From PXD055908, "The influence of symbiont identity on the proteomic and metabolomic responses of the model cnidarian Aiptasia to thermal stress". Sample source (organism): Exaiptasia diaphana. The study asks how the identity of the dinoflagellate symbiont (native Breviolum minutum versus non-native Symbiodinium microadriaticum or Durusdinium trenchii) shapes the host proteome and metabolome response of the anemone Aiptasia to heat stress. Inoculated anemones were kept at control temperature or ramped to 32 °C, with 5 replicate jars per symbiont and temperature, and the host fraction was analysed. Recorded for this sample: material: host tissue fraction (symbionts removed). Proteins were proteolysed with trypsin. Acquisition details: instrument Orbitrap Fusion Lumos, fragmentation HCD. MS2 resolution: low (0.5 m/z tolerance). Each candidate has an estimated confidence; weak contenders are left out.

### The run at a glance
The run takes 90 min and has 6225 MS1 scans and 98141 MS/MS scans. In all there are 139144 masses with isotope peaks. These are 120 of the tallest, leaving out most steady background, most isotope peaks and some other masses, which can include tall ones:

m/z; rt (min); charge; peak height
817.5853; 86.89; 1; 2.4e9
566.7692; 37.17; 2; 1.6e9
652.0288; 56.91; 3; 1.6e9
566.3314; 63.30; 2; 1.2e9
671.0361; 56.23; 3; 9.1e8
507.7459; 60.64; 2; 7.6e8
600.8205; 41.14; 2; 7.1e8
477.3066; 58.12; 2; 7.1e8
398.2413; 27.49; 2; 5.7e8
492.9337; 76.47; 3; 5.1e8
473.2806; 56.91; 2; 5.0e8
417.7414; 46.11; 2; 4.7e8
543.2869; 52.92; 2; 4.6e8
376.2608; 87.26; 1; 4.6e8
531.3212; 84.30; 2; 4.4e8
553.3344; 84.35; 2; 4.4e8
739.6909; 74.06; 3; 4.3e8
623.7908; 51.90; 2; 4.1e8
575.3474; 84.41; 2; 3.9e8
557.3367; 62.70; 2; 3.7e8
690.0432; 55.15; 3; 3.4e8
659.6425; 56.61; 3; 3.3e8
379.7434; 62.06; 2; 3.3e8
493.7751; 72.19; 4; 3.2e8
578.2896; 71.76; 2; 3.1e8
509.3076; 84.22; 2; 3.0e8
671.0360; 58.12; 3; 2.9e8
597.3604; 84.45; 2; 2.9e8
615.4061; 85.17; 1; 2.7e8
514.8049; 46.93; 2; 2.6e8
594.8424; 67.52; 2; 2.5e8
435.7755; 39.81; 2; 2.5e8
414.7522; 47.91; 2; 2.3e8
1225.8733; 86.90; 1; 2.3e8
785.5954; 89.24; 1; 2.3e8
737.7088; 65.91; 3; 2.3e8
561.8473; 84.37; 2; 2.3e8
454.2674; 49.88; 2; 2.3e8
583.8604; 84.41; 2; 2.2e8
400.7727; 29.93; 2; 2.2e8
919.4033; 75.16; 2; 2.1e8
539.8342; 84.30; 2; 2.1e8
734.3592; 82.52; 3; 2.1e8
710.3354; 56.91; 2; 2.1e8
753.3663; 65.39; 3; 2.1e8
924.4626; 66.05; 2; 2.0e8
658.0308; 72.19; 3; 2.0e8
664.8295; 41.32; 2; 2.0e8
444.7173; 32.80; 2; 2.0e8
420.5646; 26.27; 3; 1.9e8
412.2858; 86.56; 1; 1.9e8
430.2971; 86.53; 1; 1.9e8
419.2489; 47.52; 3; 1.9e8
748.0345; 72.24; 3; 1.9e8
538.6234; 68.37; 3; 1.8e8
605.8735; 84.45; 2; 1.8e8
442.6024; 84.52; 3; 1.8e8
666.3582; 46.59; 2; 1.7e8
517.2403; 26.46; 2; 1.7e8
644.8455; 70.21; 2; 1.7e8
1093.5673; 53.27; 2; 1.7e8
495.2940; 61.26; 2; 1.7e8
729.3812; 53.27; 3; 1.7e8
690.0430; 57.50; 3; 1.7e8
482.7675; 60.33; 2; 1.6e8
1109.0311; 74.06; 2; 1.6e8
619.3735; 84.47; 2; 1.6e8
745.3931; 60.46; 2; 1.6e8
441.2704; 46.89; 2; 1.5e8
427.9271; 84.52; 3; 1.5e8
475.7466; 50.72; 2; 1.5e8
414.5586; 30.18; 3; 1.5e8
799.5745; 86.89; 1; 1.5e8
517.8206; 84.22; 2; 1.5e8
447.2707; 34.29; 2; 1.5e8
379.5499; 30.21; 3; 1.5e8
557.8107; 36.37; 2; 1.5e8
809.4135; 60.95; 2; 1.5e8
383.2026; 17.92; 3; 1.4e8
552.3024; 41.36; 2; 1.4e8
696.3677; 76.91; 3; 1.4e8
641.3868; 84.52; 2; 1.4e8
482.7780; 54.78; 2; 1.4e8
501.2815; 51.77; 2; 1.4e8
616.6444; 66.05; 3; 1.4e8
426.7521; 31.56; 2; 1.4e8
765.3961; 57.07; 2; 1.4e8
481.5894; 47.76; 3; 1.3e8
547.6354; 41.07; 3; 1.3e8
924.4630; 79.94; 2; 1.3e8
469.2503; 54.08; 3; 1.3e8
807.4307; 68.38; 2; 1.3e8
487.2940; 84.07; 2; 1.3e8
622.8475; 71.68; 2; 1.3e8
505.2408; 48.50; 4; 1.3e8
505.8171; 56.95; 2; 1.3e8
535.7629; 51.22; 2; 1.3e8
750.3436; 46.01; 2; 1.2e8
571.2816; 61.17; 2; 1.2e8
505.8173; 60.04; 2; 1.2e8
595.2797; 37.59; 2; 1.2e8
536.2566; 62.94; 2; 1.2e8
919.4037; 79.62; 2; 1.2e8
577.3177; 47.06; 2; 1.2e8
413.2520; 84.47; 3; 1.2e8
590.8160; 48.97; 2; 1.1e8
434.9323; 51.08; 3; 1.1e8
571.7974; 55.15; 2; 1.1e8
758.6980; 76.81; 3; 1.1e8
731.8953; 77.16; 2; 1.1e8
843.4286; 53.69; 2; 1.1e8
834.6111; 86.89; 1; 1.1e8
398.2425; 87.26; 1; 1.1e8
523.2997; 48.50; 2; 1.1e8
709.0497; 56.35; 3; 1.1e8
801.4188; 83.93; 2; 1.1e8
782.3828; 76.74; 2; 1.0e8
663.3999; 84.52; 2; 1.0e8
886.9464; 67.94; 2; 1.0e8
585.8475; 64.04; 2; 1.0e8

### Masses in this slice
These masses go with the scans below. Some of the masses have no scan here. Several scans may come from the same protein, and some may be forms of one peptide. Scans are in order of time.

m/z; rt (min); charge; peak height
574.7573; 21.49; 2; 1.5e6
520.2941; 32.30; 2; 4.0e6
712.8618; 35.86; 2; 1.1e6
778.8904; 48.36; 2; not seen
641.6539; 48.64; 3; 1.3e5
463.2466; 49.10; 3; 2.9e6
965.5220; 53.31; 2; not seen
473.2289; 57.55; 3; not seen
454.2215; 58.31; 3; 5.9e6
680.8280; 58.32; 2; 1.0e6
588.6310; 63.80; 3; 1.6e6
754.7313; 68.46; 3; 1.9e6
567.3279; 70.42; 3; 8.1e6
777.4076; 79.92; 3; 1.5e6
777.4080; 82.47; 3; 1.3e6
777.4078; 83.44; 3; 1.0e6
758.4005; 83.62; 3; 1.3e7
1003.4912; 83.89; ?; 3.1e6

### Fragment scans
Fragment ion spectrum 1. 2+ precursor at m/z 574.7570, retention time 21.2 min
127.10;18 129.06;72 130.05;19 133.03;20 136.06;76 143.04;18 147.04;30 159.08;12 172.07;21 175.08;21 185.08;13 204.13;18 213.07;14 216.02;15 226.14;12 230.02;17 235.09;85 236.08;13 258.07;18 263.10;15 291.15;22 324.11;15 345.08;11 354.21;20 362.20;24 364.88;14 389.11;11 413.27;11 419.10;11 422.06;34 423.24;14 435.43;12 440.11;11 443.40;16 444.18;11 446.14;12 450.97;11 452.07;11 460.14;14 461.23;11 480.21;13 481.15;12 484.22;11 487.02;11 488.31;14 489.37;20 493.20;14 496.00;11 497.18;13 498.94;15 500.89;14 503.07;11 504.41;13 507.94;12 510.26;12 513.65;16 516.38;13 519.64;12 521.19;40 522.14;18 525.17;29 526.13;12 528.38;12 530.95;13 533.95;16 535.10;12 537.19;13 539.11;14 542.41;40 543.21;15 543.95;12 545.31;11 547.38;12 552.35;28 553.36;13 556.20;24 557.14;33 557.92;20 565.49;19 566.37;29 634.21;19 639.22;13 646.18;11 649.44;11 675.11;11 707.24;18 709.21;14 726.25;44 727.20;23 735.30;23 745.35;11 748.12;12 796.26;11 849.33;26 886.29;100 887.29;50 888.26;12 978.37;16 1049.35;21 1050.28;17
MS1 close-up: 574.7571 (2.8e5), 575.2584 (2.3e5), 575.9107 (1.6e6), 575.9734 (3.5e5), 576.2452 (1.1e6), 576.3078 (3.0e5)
Ranking:
1. VYC[Carbamidomethyl]SNYASGK [very high, 99%]
Source protein: Uncharacterized protein (A0A913XLF7)
Fragment matches:
129.06: y1-18
136.06: imm Y
147.04: y1
204.13: y2
235.09: a2
263.10: b2
291.15: y3
345.08: y4-17
362.20: y4
510.26: b4
525.17: y5
526.13: y5 M+1
639.22: y6
709.21: y7-17
726.25: y7
727.20: y7 M+1
886.29: y8
887.29: y8 M+1
1049.35: y9
1050.28: y9 M+1

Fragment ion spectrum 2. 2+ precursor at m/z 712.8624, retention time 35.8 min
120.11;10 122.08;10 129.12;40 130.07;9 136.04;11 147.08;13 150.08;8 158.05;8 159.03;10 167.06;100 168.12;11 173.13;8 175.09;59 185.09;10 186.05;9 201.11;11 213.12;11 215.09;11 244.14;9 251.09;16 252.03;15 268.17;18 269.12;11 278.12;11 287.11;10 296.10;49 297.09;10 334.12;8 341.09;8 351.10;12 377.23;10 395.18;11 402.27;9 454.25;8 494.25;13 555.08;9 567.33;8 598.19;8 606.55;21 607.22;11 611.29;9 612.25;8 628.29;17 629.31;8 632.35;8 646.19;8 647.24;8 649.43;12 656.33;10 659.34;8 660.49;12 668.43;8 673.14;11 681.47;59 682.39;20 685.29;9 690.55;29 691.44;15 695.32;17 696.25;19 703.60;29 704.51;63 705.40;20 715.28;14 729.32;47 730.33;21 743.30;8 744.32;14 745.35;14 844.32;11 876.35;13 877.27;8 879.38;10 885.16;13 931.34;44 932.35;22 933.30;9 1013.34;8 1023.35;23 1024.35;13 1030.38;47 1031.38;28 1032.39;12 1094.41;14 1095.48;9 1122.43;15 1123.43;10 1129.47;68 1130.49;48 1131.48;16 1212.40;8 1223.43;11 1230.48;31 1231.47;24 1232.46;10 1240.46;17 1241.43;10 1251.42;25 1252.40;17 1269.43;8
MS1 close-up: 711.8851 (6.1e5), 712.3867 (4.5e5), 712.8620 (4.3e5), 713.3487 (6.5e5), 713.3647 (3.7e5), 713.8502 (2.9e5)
Ranking:
1. H[Carbamidomethyl]TVVSDTPENLR [low, 60%]
2. [Carbamidomethyl]-HTVVSDTPENLR [very low, 25%]
Positional isomers that this scan does not fully resolve.
Source protein: LIM and SH3 domain protein 1 (A0A913XLJ9)
Fragment matches (first sequence):
167.06: a1
175.09: y1
278.12: b2-18
296.10: b2
395.18: b3
402.27: y3
494.25: b4
628.29: y5
629.31: y5 M+1
696.25: b6
729.32: y6
730.33: y6 M+1
844.32: y7
876.35: b8-18
877.27: b8-18 M+1
931.34: y8
932.35: y8 M+1
1013.34: y9-17
1023.35: b9
1024.35: b9 M+1
1030.38: y9
1031.38: y9 M+1
1129.47: y10
1130.49: y10 M+1
1212.40: y11-18
1230.48: y11
1231.47: y11 M+1

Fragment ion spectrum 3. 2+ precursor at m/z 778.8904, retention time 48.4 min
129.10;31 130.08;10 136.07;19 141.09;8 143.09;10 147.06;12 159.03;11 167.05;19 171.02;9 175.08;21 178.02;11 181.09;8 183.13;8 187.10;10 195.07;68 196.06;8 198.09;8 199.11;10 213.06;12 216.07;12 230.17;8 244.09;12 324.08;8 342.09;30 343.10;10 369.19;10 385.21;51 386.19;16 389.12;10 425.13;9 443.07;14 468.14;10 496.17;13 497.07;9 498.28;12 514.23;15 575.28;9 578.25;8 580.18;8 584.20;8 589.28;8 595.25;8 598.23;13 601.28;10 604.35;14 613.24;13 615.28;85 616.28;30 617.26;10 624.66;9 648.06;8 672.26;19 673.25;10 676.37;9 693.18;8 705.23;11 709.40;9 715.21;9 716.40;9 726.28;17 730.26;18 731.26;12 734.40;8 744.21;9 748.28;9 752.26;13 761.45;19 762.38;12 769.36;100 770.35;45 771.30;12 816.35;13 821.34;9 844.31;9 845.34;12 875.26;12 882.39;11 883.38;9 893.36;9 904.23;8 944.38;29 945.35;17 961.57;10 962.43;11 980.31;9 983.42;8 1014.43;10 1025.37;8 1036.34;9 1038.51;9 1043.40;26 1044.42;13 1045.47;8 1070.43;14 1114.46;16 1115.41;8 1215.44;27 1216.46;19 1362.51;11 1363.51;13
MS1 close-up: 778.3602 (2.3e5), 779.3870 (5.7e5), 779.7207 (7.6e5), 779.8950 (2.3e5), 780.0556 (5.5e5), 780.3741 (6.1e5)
Ranking:
1. GHFTAVVDDPETLR [very high, 99%]
Source protein: LIM and SH3 domain protein 1 (A0A913XLJ9)
Fragment matches:
167.05: a2
175.08: y1
195.07: b2
324.08: b3-18
342.09: b3
389.12: y3
425.13: b4-18
443.07: b4
496.17: b5-18
514.23: b5
595.25: b6-18
598.23: y5-17
613.24: b6
615.28: y5
616.28: y5 M+1
730.26: y6
845.34: y7
944.38: y8
945.35: y8 M+1
1043.40: y9
1044.42: y9 M+1
1114.46: y10
1115.41: y10 M+1
1215.44: y11
1216.46: y11 M+1
1362.51: y12

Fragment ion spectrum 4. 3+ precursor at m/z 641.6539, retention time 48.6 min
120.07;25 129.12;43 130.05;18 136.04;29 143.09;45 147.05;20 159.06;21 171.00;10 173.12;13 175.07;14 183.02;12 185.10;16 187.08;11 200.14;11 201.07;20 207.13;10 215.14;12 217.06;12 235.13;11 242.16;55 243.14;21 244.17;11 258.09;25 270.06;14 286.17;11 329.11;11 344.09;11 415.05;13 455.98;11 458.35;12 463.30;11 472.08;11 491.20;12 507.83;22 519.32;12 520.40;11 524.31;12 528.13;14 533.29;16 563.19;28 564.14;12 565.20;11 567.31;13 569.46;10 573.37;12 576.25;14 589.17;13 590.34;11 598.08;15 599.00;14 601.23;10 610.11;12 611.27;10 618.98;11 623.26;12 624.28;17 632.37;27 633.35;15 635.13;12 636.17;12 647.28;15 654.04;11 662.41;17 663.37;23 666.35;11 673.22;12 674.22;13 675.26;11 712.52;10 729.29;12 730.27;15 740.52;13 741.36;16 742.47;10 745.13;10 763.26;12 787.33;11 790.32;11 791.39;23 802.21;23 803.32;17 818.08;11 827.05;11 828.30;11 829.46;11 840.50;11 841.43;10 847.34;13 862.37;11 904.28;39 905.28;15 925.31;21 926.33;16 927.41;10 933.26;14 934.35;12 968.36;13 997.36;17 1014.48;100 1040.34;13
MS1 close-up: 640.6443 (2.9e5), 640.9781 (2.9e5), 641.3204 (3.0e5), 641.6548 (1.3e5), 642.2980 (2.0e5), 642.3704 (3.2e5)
Ranking:
1. GAIEAGVEGVNPHQPGFDK via the M+1 peak [high, 85%]
2. GAIEAGVEGVN[Deamidated]PHQPGFDK [very low, 10%]
Deamidation and a 13C precursor both add about 1 Da.
Source protein: LIM and SH3 domain protein 1 (A0A913XLJ9)
Fragment matches (first sequence):
120.07: imm F
129.12: b2 or y1-18
147.05: y1
242.16: b3
563.19: y5
564.14: y5 M+1
712.52: y13^2
828.30: y7
925.31: y8
997.36: b11

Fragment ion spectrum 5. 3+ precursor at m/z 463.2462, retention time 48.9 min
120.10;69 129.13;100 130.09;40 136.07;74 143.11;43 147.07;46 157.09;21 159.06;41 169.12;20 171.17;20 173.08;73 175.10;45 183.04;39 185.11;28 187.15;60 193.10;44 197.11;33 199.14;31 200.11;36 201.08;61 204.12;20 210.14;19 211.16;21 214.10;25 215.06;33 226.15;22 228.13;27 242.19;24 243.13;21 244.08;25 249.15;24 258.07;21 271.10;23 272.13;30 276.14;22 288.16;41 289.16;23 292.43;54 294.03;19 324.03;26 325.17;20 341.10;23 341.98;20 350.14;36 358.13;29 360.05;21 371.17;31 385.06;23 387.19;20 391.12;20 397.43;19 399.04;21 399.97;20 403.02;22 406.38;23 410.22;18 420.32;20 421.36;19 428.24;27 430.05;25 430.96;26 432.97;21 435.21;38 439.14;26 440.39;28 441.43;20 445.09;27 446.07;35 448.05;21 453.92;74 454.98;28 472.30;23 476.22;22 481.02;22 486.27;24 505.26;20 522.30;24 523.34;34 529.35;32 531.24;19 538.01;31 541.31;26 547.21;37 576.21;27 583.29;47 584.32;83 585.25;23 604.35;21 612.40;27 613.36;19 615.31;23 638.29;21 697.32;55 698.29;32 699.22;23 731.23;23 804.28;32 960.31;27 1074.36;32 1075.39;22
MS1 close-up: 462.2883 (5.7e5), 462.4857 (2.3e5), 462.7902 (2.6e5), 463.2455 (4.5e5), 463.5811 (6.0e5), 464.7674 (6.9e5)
Ranking:
1. ITVNGVDLHYEK [very high, 99%]
Source protein: AB hydrolase-1 domain-containing protein (A0A913Y7G4)
Fragment matches:
129.13: y1-18
136.07: imm Y
147.07: y1
187.15: a2
215.06: b2
276.14: y2
350.14: b7^2
403.02: y6^2
410.22: b4-18
428.24: b4
439.14: y3
481.02: y8^2
538.01: y9^2
576.21: y4
584.32: b6
585.25: b6 M+1
804.28: y6
960.31: y8
1074.36: y9
1075.39: y9 M+1

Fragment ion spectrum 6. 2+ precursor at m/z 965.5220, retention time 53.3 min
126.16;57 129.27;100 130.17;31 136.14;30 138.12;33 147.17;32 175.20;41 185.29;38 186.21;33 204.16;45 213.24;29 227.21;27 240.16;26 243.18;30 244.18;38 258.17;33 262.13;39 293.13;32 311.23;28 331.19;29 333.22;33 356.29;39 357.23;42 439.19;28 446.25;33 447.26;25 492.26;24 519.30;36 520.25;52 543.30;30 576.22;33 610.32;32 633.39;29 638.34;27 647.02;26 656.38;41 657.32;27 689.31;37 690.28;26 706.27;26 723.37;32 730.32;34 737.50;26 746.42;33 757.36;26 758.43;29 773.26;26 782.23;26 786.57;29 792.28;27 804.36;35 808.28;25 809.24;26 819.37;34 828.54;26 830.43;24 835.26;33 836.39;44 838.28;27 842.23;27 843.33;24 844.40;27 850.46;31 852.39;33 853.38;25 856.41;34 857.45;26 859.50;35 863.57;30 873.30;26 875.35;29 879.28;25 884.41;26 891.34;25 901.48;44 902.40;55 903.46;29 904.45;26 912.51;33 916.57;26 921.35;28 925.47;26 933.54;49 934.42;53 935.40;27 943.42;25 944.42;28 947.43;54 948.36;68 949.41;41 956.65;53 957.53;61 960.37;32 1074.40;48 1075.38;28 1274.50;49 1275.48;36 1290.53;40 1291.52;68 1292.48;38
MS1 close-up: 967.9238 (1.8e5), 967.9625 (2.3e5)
Relative to scan 5, the neutral mass is about 542.31 Da heavier. The peaks in common include scan 5's y1, y3, y4, y6, y8 and y9. Shifted by that mass: scan 5's b2 to 757.36 (b7 here).
Ranking:
1. LVSDKITVNGVDLHYEK [very high, 99%]
Source protein: AB hydrolase-1 domain-containing protein (A0A913Y7G4)
Fragment matches:
136.14: imm Y
147.17: y1
213.24: b2
439.19: y3
543.30: b5
576.22: y4
638.34: b6-18
656.38: b6
689.31: y5
757.36: b7
758.43: y13^2
804.36: y6
838.28: b8-18
856.41: b8
859.50: y15^2
943.42: y8-17
956.65: precursor-18^2
960.37: y8
1074.40: y9
1075.38: y9 M+1
1274.50: y11
1275.48: y11 M+1

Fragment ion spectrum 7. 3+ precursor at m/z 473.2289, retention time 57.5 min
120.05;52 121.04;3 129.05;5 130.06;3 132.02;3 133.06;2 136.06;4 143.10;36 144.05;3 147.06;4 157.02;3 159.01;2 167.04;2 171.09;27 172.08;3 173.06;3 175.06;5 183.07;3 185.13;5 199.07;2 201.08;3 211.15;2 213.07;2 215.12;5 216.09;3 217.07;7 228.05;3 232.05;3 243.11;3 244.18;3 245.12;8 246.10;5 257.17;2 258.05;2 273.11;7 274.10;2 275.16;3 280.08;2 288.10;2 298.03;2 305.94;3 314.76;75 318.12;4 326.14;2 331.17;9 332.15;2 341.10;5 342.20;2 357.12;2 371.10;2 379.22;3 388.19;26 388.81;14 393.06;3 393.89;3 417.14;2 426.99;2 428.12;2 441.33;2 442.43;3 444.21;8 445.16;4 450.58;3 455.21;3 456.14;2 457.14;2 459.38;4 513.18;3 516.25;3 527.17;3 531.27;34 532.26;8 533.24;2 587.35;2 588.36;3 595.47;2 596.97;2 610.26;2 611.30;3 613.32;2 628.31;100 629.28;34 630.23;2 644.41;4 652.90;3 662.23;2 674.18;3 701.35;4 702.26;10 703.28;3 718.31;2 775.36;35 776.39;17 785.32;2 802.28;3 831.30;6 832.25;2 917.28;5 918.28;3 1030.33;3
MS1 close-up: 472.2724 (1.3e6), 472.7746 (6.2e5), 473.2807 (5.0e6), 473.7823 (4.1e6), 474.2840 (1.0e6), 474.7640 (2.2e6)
Ranking:
1. LNC[Carbamidomethyl]LDQFWH[Carbamidomethyl]K [high, 90%]
Source protein: LIM and SH3 domain protein 1 (A0A913XLJ9)
Fragment matches:
120.05: imm F
147.06: y1
159.01: imm W
171.09: y2^2
228.05: b2
341.10: y2
388.19: b3
527.17: y3
674.18: y4
802.28: y5
917.28: y6
918.28: y6 M+1

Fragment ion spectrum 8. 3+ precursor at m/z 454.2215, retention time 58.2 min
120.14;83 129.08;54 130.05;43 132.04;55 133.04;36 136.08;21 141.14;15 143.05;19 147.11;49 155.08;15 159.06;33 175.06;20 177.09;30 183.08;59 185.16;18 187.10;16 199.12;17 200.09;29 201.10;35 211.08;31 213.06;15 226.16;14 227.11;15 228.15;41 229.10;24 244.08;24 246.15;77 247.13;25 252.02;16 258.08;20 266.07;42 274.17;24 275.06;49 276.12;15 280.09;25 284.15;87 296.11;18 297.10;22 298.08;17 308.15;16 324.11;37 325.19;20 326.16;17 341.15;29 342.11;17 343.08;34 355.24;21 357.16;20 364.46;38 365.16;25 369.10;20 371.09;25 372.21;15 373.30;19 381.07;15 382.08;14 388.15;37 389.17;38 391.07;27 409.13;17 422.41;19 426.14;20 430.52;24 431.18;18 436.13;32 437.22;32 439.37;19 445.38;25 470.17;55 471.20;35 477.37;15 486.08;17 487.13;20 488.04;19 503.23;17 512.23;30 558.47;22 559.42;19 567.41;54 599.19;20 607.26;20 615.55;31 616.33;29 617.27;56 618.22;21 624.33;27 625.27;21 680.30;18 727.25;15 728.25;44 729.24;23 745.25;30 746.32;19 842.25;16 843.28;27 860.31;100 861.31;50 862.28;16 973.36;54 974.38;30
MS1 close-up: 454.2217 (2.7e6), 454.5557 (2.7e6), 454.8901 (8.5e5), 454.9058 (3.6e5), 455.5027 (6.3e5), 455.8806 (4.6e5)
Compared with scan 7, this peptide measures about 57.02 Da lighter. Recurring here: that scan's b2, b3 and y1. Moved by the same mass: that scan's y2 to 284.15, y3 to 470.17, y4 to 617.27, y5 to 745.25, y6 to 860.31.
Ranking:
1. LNC[Carbamidomethyl]LDQFWHK [very high, 99%]
Source protein: LIM and SH3 domain protein 1 (A0A913XLJ9)
Fragment matches:
120.14: imm F
129.08: y1-18
147.11: y1
159.06: imm W
200.09: a2
211.08: b2-17
228.15: b2
284.15: y2
371.09: b3-17
373.30: y5^2
388.15: b3
431.18: y6^2
470.17: y3
487.13: y7^2
567.41: y8^2
617.27: y4
618.22: y4 M+1
624.33: y9^2
745.25: y5
860.31: y6
861.31: y6 M+1
973.36: y7
974.38: y7 M+1

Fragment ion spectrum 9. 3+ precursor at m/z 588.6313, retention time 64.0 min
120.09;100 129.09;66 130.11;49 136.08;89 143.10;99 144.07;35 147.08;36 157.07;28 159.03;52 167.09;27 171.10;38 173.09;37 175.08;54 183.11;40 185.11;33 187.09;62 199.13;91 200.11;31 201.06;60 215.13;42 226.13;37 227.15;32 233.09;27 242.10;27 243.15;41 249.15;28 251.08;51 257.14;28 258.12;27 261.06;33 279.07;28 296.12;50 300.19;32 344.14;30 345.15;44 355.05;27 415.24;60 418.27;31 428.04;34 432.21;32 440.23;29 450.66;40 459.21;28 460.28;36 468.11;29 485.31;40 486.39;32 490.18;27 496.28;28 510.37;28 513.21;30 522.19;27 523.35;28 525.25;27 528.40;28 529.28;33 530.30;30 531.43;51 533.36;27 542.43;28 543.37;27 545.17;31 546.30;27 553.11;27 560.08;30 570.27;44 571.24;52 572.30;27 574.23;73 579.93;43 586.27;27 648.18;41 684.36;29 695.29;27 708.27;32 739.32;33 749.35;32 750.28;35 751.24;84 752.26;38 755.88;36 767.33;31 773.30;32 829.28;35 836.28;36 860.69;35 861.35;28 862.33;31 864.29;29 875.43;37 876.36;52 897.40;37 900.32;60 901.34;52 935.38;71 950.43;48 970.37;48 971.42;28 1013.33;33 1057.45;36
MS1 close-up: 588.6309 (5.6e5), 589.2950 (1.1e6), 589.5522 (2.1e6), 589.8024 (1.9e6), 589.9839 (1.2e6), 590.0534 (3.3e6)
Ranking:
1. [Carbamidomethyl]-M[Oxidation]REPLEALYGADGLR [low, 55%]
2. M[Oxidation]RE[Carbamidomethyl]PLEALYGADGLR [very low, 10%]
Positional isomers that this scan does not fully resolve.
Source protein: AB hydrolase-1 domain-containing protein (A0A913Y7G4), if the peptide is right
Fragment matches (first sequence):
136.08: imm Y
157.07: y1-18
175.08: y1
345.15: y3
415.24: b6^2
450.66: b7^2
459.21: y9-18^2
460.28: y4
468.11: y9^2
490.18: b3
513.21: y5-18
751.24: y7
752.26: y7 M+1
829.28: b6
864.29: y8
900.32: b7
935.38: y9

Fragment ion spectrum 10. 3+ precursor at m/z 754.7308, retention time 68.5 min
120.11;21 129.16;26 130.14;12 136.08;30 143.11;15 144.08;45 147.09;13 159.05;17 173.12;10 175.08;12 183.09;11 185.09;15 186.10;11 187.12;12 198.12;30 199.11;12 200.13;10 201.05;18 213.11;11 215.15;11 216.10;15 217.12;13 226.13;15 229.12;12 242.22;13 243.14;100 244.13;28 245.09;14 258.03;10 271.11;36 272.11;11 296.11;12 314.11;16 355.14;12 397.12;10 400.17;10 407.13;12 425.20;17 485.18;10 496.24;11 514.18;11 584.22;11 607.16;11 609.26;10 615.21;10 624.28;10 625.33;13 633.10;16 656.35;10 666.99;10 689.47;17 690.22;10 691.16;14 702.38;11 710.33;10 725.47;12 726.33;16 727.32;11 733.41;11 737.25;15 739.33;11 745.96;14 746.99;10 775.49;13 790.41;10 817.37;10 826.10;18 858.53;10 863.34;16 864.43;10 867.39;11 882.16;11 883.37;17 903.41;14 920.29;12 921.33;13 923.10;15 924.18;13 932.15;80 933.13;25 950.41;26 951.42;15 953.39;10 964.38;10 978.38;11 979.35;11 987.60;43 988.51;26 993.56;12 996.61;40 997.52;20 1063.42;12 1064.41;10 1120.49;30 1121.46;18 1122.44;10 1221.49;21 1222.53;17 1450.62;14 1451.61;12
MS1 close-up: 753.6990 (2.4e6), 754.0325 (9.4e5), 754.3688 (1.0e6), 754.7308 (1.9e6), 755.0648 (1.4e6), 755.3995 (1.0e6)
Ranking:
1. MREPLE[Carbamidomethyl]ALYGADGLRSIWK [moderate, 70%]
Source protein: AB hydrolase-1 domain-containing protein (A0A913Y7G4), if the peptide is right
Fragment matches:
136.08: imm Y
147.09: y1
159.05: imm W
271.11: b2-17
400.17: b3-17
496.24: b4-18
514.18: b4
609.26: b10^2 or b5-18
689.47: y5
690.22: y12^2
702.38: b12^2
725.47: y13^2
867.39: b7-17
987.60: y17^2

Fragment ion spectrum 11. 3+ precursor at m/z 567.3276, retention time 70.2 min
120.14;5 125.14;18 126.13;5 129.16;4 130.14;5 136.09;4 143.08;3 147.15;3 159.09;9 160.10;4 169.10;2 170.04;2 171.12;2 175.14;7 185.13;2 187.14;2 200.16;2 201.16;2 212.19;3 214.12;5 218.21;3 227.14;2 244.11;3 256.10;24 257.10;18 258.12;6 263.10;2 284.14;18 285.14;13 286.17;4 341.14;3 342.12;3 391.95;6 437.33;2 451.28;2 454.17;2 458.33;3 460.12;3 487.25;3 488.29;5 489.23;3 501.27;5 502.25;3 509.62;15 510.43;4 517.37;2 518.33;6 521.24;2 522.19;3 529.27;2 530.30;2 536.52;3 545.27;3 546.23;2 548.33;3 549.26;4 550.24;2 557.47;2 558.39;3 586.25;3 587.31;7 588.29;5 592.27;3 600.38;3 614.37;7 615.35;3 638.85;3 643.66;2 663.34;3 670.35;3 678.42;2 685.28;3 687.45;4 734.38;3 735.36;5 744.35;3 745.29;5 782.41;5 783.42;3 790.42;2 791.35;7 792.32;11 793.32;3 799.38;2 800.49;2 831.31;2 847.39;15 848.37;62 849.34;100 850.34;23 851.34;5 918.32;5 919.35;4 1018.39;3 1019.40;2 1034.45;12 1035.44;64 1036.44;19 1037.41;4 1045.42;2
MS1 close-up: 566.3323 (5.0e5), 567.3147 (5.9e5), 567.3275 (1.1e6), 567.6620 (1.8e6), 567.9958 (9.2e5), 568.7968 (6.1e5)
Ranking:
1. VNLPHGWNPALGLIAK [high, 90%]
Source protein: Uncharacterized protein (A0A913XLF7)
Fragment matches:
147.15: y1
159.09: imm W
214.12: b2
218.21: y2
501.27: y5
614.37: y6
615.35: y6 M+1
782.41: y8
783.42: y8 M+1
792.32: y15-17^2 or y15-18^2

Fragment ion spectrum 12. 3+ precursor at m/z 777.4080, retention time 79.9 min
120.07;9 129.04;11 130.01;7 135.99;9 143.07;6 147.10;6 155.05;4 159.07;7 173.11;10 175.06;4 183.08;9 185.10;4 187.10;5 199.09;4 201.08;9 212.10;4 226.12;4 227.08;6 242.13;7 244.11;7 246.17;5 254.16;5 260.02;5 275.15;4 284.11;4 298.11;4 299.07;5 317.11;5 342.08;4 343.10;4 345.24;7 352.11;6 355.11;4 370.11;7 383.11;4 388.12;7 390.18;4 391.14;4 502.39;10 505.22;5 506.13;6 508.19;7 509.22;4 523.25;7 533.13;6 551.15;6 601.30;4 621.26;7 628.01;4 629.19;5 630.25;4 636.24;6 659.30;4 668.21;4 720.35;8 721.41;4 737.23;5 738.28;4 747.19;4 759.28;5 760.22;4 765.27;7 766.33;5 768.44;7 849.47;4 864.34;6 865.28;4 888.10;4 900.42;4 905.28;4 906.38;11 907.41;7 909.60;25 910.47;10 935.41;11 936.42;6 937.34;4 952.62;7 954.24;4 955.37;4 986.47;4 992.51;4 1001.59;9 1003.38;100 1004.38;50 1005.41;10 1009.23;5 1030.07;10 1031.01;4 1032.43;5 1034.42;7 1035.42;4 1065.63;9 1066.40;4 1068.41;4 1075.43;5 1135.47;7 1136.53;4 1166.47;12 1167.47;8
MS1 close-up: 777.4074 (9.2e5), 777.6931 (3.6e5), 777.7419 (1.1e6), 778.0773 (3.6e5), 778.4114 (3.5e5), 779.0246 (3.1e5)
Ranking:
1. VTAGPSPNLD[Carbamidomethyl]WTVAVEFVDKK [moderate, 70%]
Source protein: Uncharacterized protein (A0A913XLF7), if the peptide is right
Fragment matches:
120.07: imm F
129.04: y1-18
147.10: y1
159.07: imm W
173.11: a2
183.08: b2-18
201.08: b2
275.15: y2
390.18: y3
909.60: y15^2
935.41: y8
936.42: y8 M+1
1001.59: y17^2
1030.07: y18^2
1065.63: y19^2

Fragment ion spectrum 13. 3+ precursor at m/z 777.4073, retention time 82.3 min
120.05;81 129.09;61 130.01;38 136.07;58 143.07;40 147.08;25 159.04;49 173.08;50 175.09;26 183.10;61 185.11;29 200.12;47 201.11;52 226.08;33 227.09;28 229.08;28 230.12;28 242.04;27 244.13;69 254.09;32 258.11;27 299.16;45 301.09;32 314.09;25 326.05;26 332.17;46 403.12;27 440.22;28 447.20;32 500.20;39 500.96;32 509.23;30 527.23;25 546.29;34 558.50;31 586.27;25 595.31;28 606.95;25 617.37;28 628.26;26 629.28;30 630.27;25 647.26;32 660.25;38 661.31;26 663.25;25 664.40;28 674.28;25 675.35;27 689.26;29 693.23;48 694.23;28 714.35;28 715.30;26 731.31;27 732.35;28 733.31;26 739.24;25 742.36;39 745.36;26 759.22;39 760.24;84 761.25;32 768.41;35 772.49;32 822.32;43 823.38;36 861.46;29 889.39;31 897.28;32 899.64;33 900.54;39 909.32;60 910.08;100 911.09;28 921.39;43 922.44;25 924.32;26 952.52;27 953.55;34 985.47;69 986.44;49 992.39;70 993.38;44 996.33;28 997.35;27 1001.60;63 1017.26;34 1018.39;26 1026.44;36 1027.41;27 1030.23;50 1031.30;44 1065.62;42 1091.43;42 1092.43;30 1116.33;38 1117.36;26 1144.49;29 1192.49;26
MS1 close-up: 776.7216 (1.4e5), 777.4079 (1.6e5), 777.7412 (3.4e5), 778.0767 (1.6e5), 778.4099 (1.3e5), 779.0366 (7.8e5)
Ranking:
1. VTAGPSPNLDWTVAVEFVDK[Carbamidomethyl]K [moderate, 65%]
2. VTAGPSPNLDWTVAVEFVD[Carbamidomethyl]KK [very low, 25%]
Positional isomers that this scan does not fully resolve.
Source protein: Uncharacterized protein (A0A913XLF7)
Fragment matches (first sequence):
120.05: imm F
147.08: y1
159.04: imm W
173.08: a2
201.11: b2
244.13: a3
314.09: y2-18
332.17: y2
447.20: y3
546.29: y4
606.95: y15^3
675.35: y5-18
693.23: y5
694.23: y5 M+1
822.32: y6
909.32: y15^2
921.39: y7
922.44: y7 M+1
992.39: y8
993.38: y8 M+1
1001.60: y17^2
1030.23: y18^2
1065.62: y19^2
1091.43: y9
1116.33: y20^2
1192.49: y10

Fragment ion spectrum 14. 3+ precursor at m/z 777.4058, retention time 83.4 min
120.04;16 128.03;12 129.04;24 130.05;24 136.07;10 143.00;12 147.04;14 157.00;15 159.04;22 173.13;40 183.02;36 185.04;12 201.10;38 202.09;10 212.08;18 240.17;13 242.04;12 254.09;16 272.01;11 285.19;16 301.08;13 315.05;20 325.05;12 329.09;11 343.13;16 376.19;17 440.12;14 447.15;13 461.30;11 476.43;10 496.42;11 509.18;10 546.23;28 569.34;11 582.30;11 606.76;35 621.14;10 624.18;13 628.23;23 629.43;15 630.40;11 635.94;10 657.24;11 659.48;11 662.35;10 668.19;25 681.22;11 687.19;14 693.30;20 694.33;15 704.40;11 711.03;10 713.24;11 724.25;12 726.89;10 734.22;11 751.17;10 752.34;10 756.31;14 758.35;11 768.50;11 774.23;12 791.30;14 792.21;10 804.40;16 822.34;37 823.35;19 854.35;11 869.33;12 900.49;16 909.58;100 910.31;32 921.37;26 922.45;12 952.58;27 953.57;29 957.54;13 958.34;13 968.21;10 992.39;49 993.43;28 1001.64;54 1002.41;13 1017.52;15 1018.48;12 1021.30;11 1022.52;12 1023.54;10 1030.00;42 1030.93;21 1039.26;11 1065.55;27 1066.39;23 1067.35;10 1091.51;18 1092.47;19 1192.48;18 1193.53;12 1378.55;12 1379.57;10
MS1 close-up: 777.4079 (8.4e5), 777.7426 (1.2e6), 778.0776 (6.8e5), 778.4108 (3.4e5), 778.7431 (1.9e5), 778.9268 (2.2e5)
Ranking:
1. VTAGPSPNLDWTVAVEFVD[Carbamidomethyl]KK [low, 60%]
2. VTAGPSPNLDWTVAVEFVDK[Carbamidomethyl]K [very low, 10%]
Positional isomers that this scan does not fully resolve.
Source protein: Uncharacterized protein (A0A913XLF7), if the peptide is right
Fragment matches (first sequence):
120.04: imm F
130.05: y1-17
147.04: y1
159.04: imm W
173.13: a2
183.02: b2-18
201.10: b2
254.09: b3-18
272.01: b3
329.09: b4
447.15: y3
546.23: y4
606.76: y15^3
693.30: y5
724.25: b8
804.40: y6-18 or y13^2
822.34: y6
823.35: y6 M+1
909.58: y15^2
921.37: y7
922.45: y7 M+1
992.39: y8
993.43: y8 M+1
1001.64: y17^2
1030.00: y18^2
1065.55: y19^2
1091.51: y9
1092.47: b20^2
1192.48: y10
1193.53: y10 M+1
1378.55: y11
1379.57: y11 M+1

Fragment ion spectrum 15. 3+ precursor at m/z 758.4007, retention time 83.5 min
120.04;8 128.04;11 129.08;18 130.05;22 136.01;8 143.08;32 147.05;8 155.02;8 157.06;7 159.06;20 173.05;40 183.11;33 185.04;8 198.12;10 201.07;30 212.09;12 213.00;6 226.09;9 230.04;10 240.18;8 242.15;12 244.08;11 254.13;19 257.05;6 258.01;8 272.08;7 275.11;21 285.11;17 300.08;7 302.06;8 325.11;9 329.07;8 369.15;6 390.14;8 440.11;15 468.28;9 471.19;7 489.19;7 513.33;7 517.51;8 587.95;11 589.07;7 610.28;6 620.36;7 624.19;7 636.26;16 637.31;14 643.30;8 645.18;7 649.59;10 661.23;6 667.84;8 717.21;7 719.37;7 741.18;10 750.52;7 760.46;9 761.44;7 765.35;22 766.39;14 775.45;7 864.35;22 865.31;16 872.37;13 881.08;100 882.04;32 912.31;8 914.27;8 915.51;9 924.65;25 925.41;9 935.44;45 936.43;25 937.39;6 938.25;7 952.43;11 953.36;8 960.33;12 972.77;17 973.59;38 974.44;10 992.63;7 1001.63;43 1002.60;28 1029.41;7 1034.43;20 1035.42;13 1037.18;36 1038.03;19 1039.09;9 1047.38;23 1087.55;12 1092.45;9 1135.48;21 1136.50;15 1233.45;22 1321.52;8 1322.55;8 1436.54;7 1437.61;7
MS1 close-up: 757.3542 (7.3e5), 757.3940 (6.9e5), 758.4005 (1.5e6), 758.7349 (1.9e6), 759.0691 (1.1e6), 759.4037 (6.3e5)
Ranking:
1. VTAGPSPNLDWTVAVEFVDKK [very high, 99%]
Source protein: Uncharacterized protein (A0A913XLF7)
Fragment matches:
120.04: imm F
130.05: y1-17
147.05: y1
159.06: imm W
173.05: a2
183.11: b2-18
201.07: b2
244.08: a3
254.13: b3-18
258.01: y2-17
272.08: b3
275.11: y2
329.07: b4
390.14: y3
471.19: y4-18
489.19: y4
513.33: b6
610.28: b7
620.36: b12^2
636.26: y5
765.35: y6
766.39: y6 M+1
775.45: y13^2
864.35: y7
881.08: y15^2
915.51: y16-18^2
924.65: y16^2
935.44: y8
936.43: y8 M+1
952.43: b10
953.36: b10 M+1
1001.63: y18^2
1034.43: y9
1035.42: y9 M+1
1037.18: y19^2
1087.55: y20^2
1135.48: y10
1136.50: y10 M+1
1321.52: y11 or b13-17
1436.54: y12
1437.61: y12 M+1

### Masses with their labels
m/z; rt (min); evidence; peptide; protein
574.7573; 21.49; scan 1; VYC[Carbamidomethyl]SNYASGK; Uncharacterized protein (A0A913XLF7)
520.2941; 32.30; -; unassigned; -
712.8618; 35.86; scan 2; H[Carbamidomethyl]TVVSDTPENLR (site uncertain); LIM and SH3 domain protein 1 (A0A913XLJ9)
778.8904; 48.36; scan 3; GHFTAVVDDPETLR; LIM and SH3 domain protein 1 (A0A913XLJ9)
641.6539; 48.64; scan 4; GAIEAGVEGVNPHQPGFDK via the M+1 peak; LIM and SH3 domain protein 1 (A0A913XLJ9)
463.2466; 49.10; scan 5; ITVNGVDLHYEK; AB hydrolase-1 domain-containing protein (A0A913Y7G4)
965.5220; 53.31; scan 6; LVSDKITVNGVDLHYEK; AB hydrolase-1 domain-containing protein (A0A913Y7G4)
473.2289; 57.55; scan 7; LNC[Carbamidomethyl]LDQFWH[Carbamidomethyl]K; LIM and SH3 domain protein 1 (A0A913XLJ9)
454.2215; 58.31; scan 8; LNC[Carbamidomethyl]LDQFWHK; LIM and SH3 domain protein 1 (A0A913XLJ9)
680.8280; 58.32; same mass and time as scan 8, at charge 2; LNC[Carbamidomethyl]LDQFWHK; LIM and SH3 domain protein 1 (A0A913XLJ9)
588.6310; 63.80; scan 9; [Carbamidomethyl]-M[Oxidation]REPLEALYGADGLR (uncertain); AB hydrolase-1 domain-containing protein (A0A913Y7G4), if the peptide is right
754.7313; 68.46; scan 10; MREPLE[Carbamidomethyl]ALYGADGLRSIWK (uncertain); AB hydrolase-1 domain-containing protein (A0A913Y7G4), if the peptide is right
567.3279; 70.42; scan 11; VNLPHGWNPALGLIAK; Uncharacterized protein (A0A913XLF7)
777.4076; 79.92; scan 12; VTAGPSPNLD[Carbamidomethyl]WTVAVEFVDKK (uncertain); Uncharacterized protein (A0A913XLF7), if the peptide is right
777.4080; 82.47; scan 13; VTAGPSPNLDWTVAVEFVDK[Carbamidomethyl]K (site uncertain); Uncharacterized protein (A0A913XLF7)
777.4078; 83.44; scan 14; VTAGPSPNLDWTVAVEFVD[Carbamidomethyl]KK (uncertain); Uncharacterized protein (A0A913XLF7), if the peptide is right
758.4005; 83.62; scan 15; VTAGPSPNLDWTVAVEFVDKK; Uncharacterized protein (A0A913XLF7)
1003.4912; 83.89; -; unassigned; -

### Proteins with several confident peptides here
- Scans 1, 11, 13 and 15: 3 peptides of Uncharacterized protein (A0A913XLF7). These scans cover residues 69-84, 96-105 and 127-147 of its 298 residues. Scans 12 and 14 may belong here too.
- Scans 2, 3, 4, 7 and 8: 4 peptides of LIM and SH3 domain protein 1 (A0A913XLJ9). These scans cover residues 18-27, 62-73, 95-108 and 136-154 of its 232 residues.
- Scans 5 and 6: 2 peptides of AB hydrolase-1 domain-containing protein (A0A913Y7G4). These scans cover residues 27-43 of its 279 residues. Scans 9 and 10 may belong here too.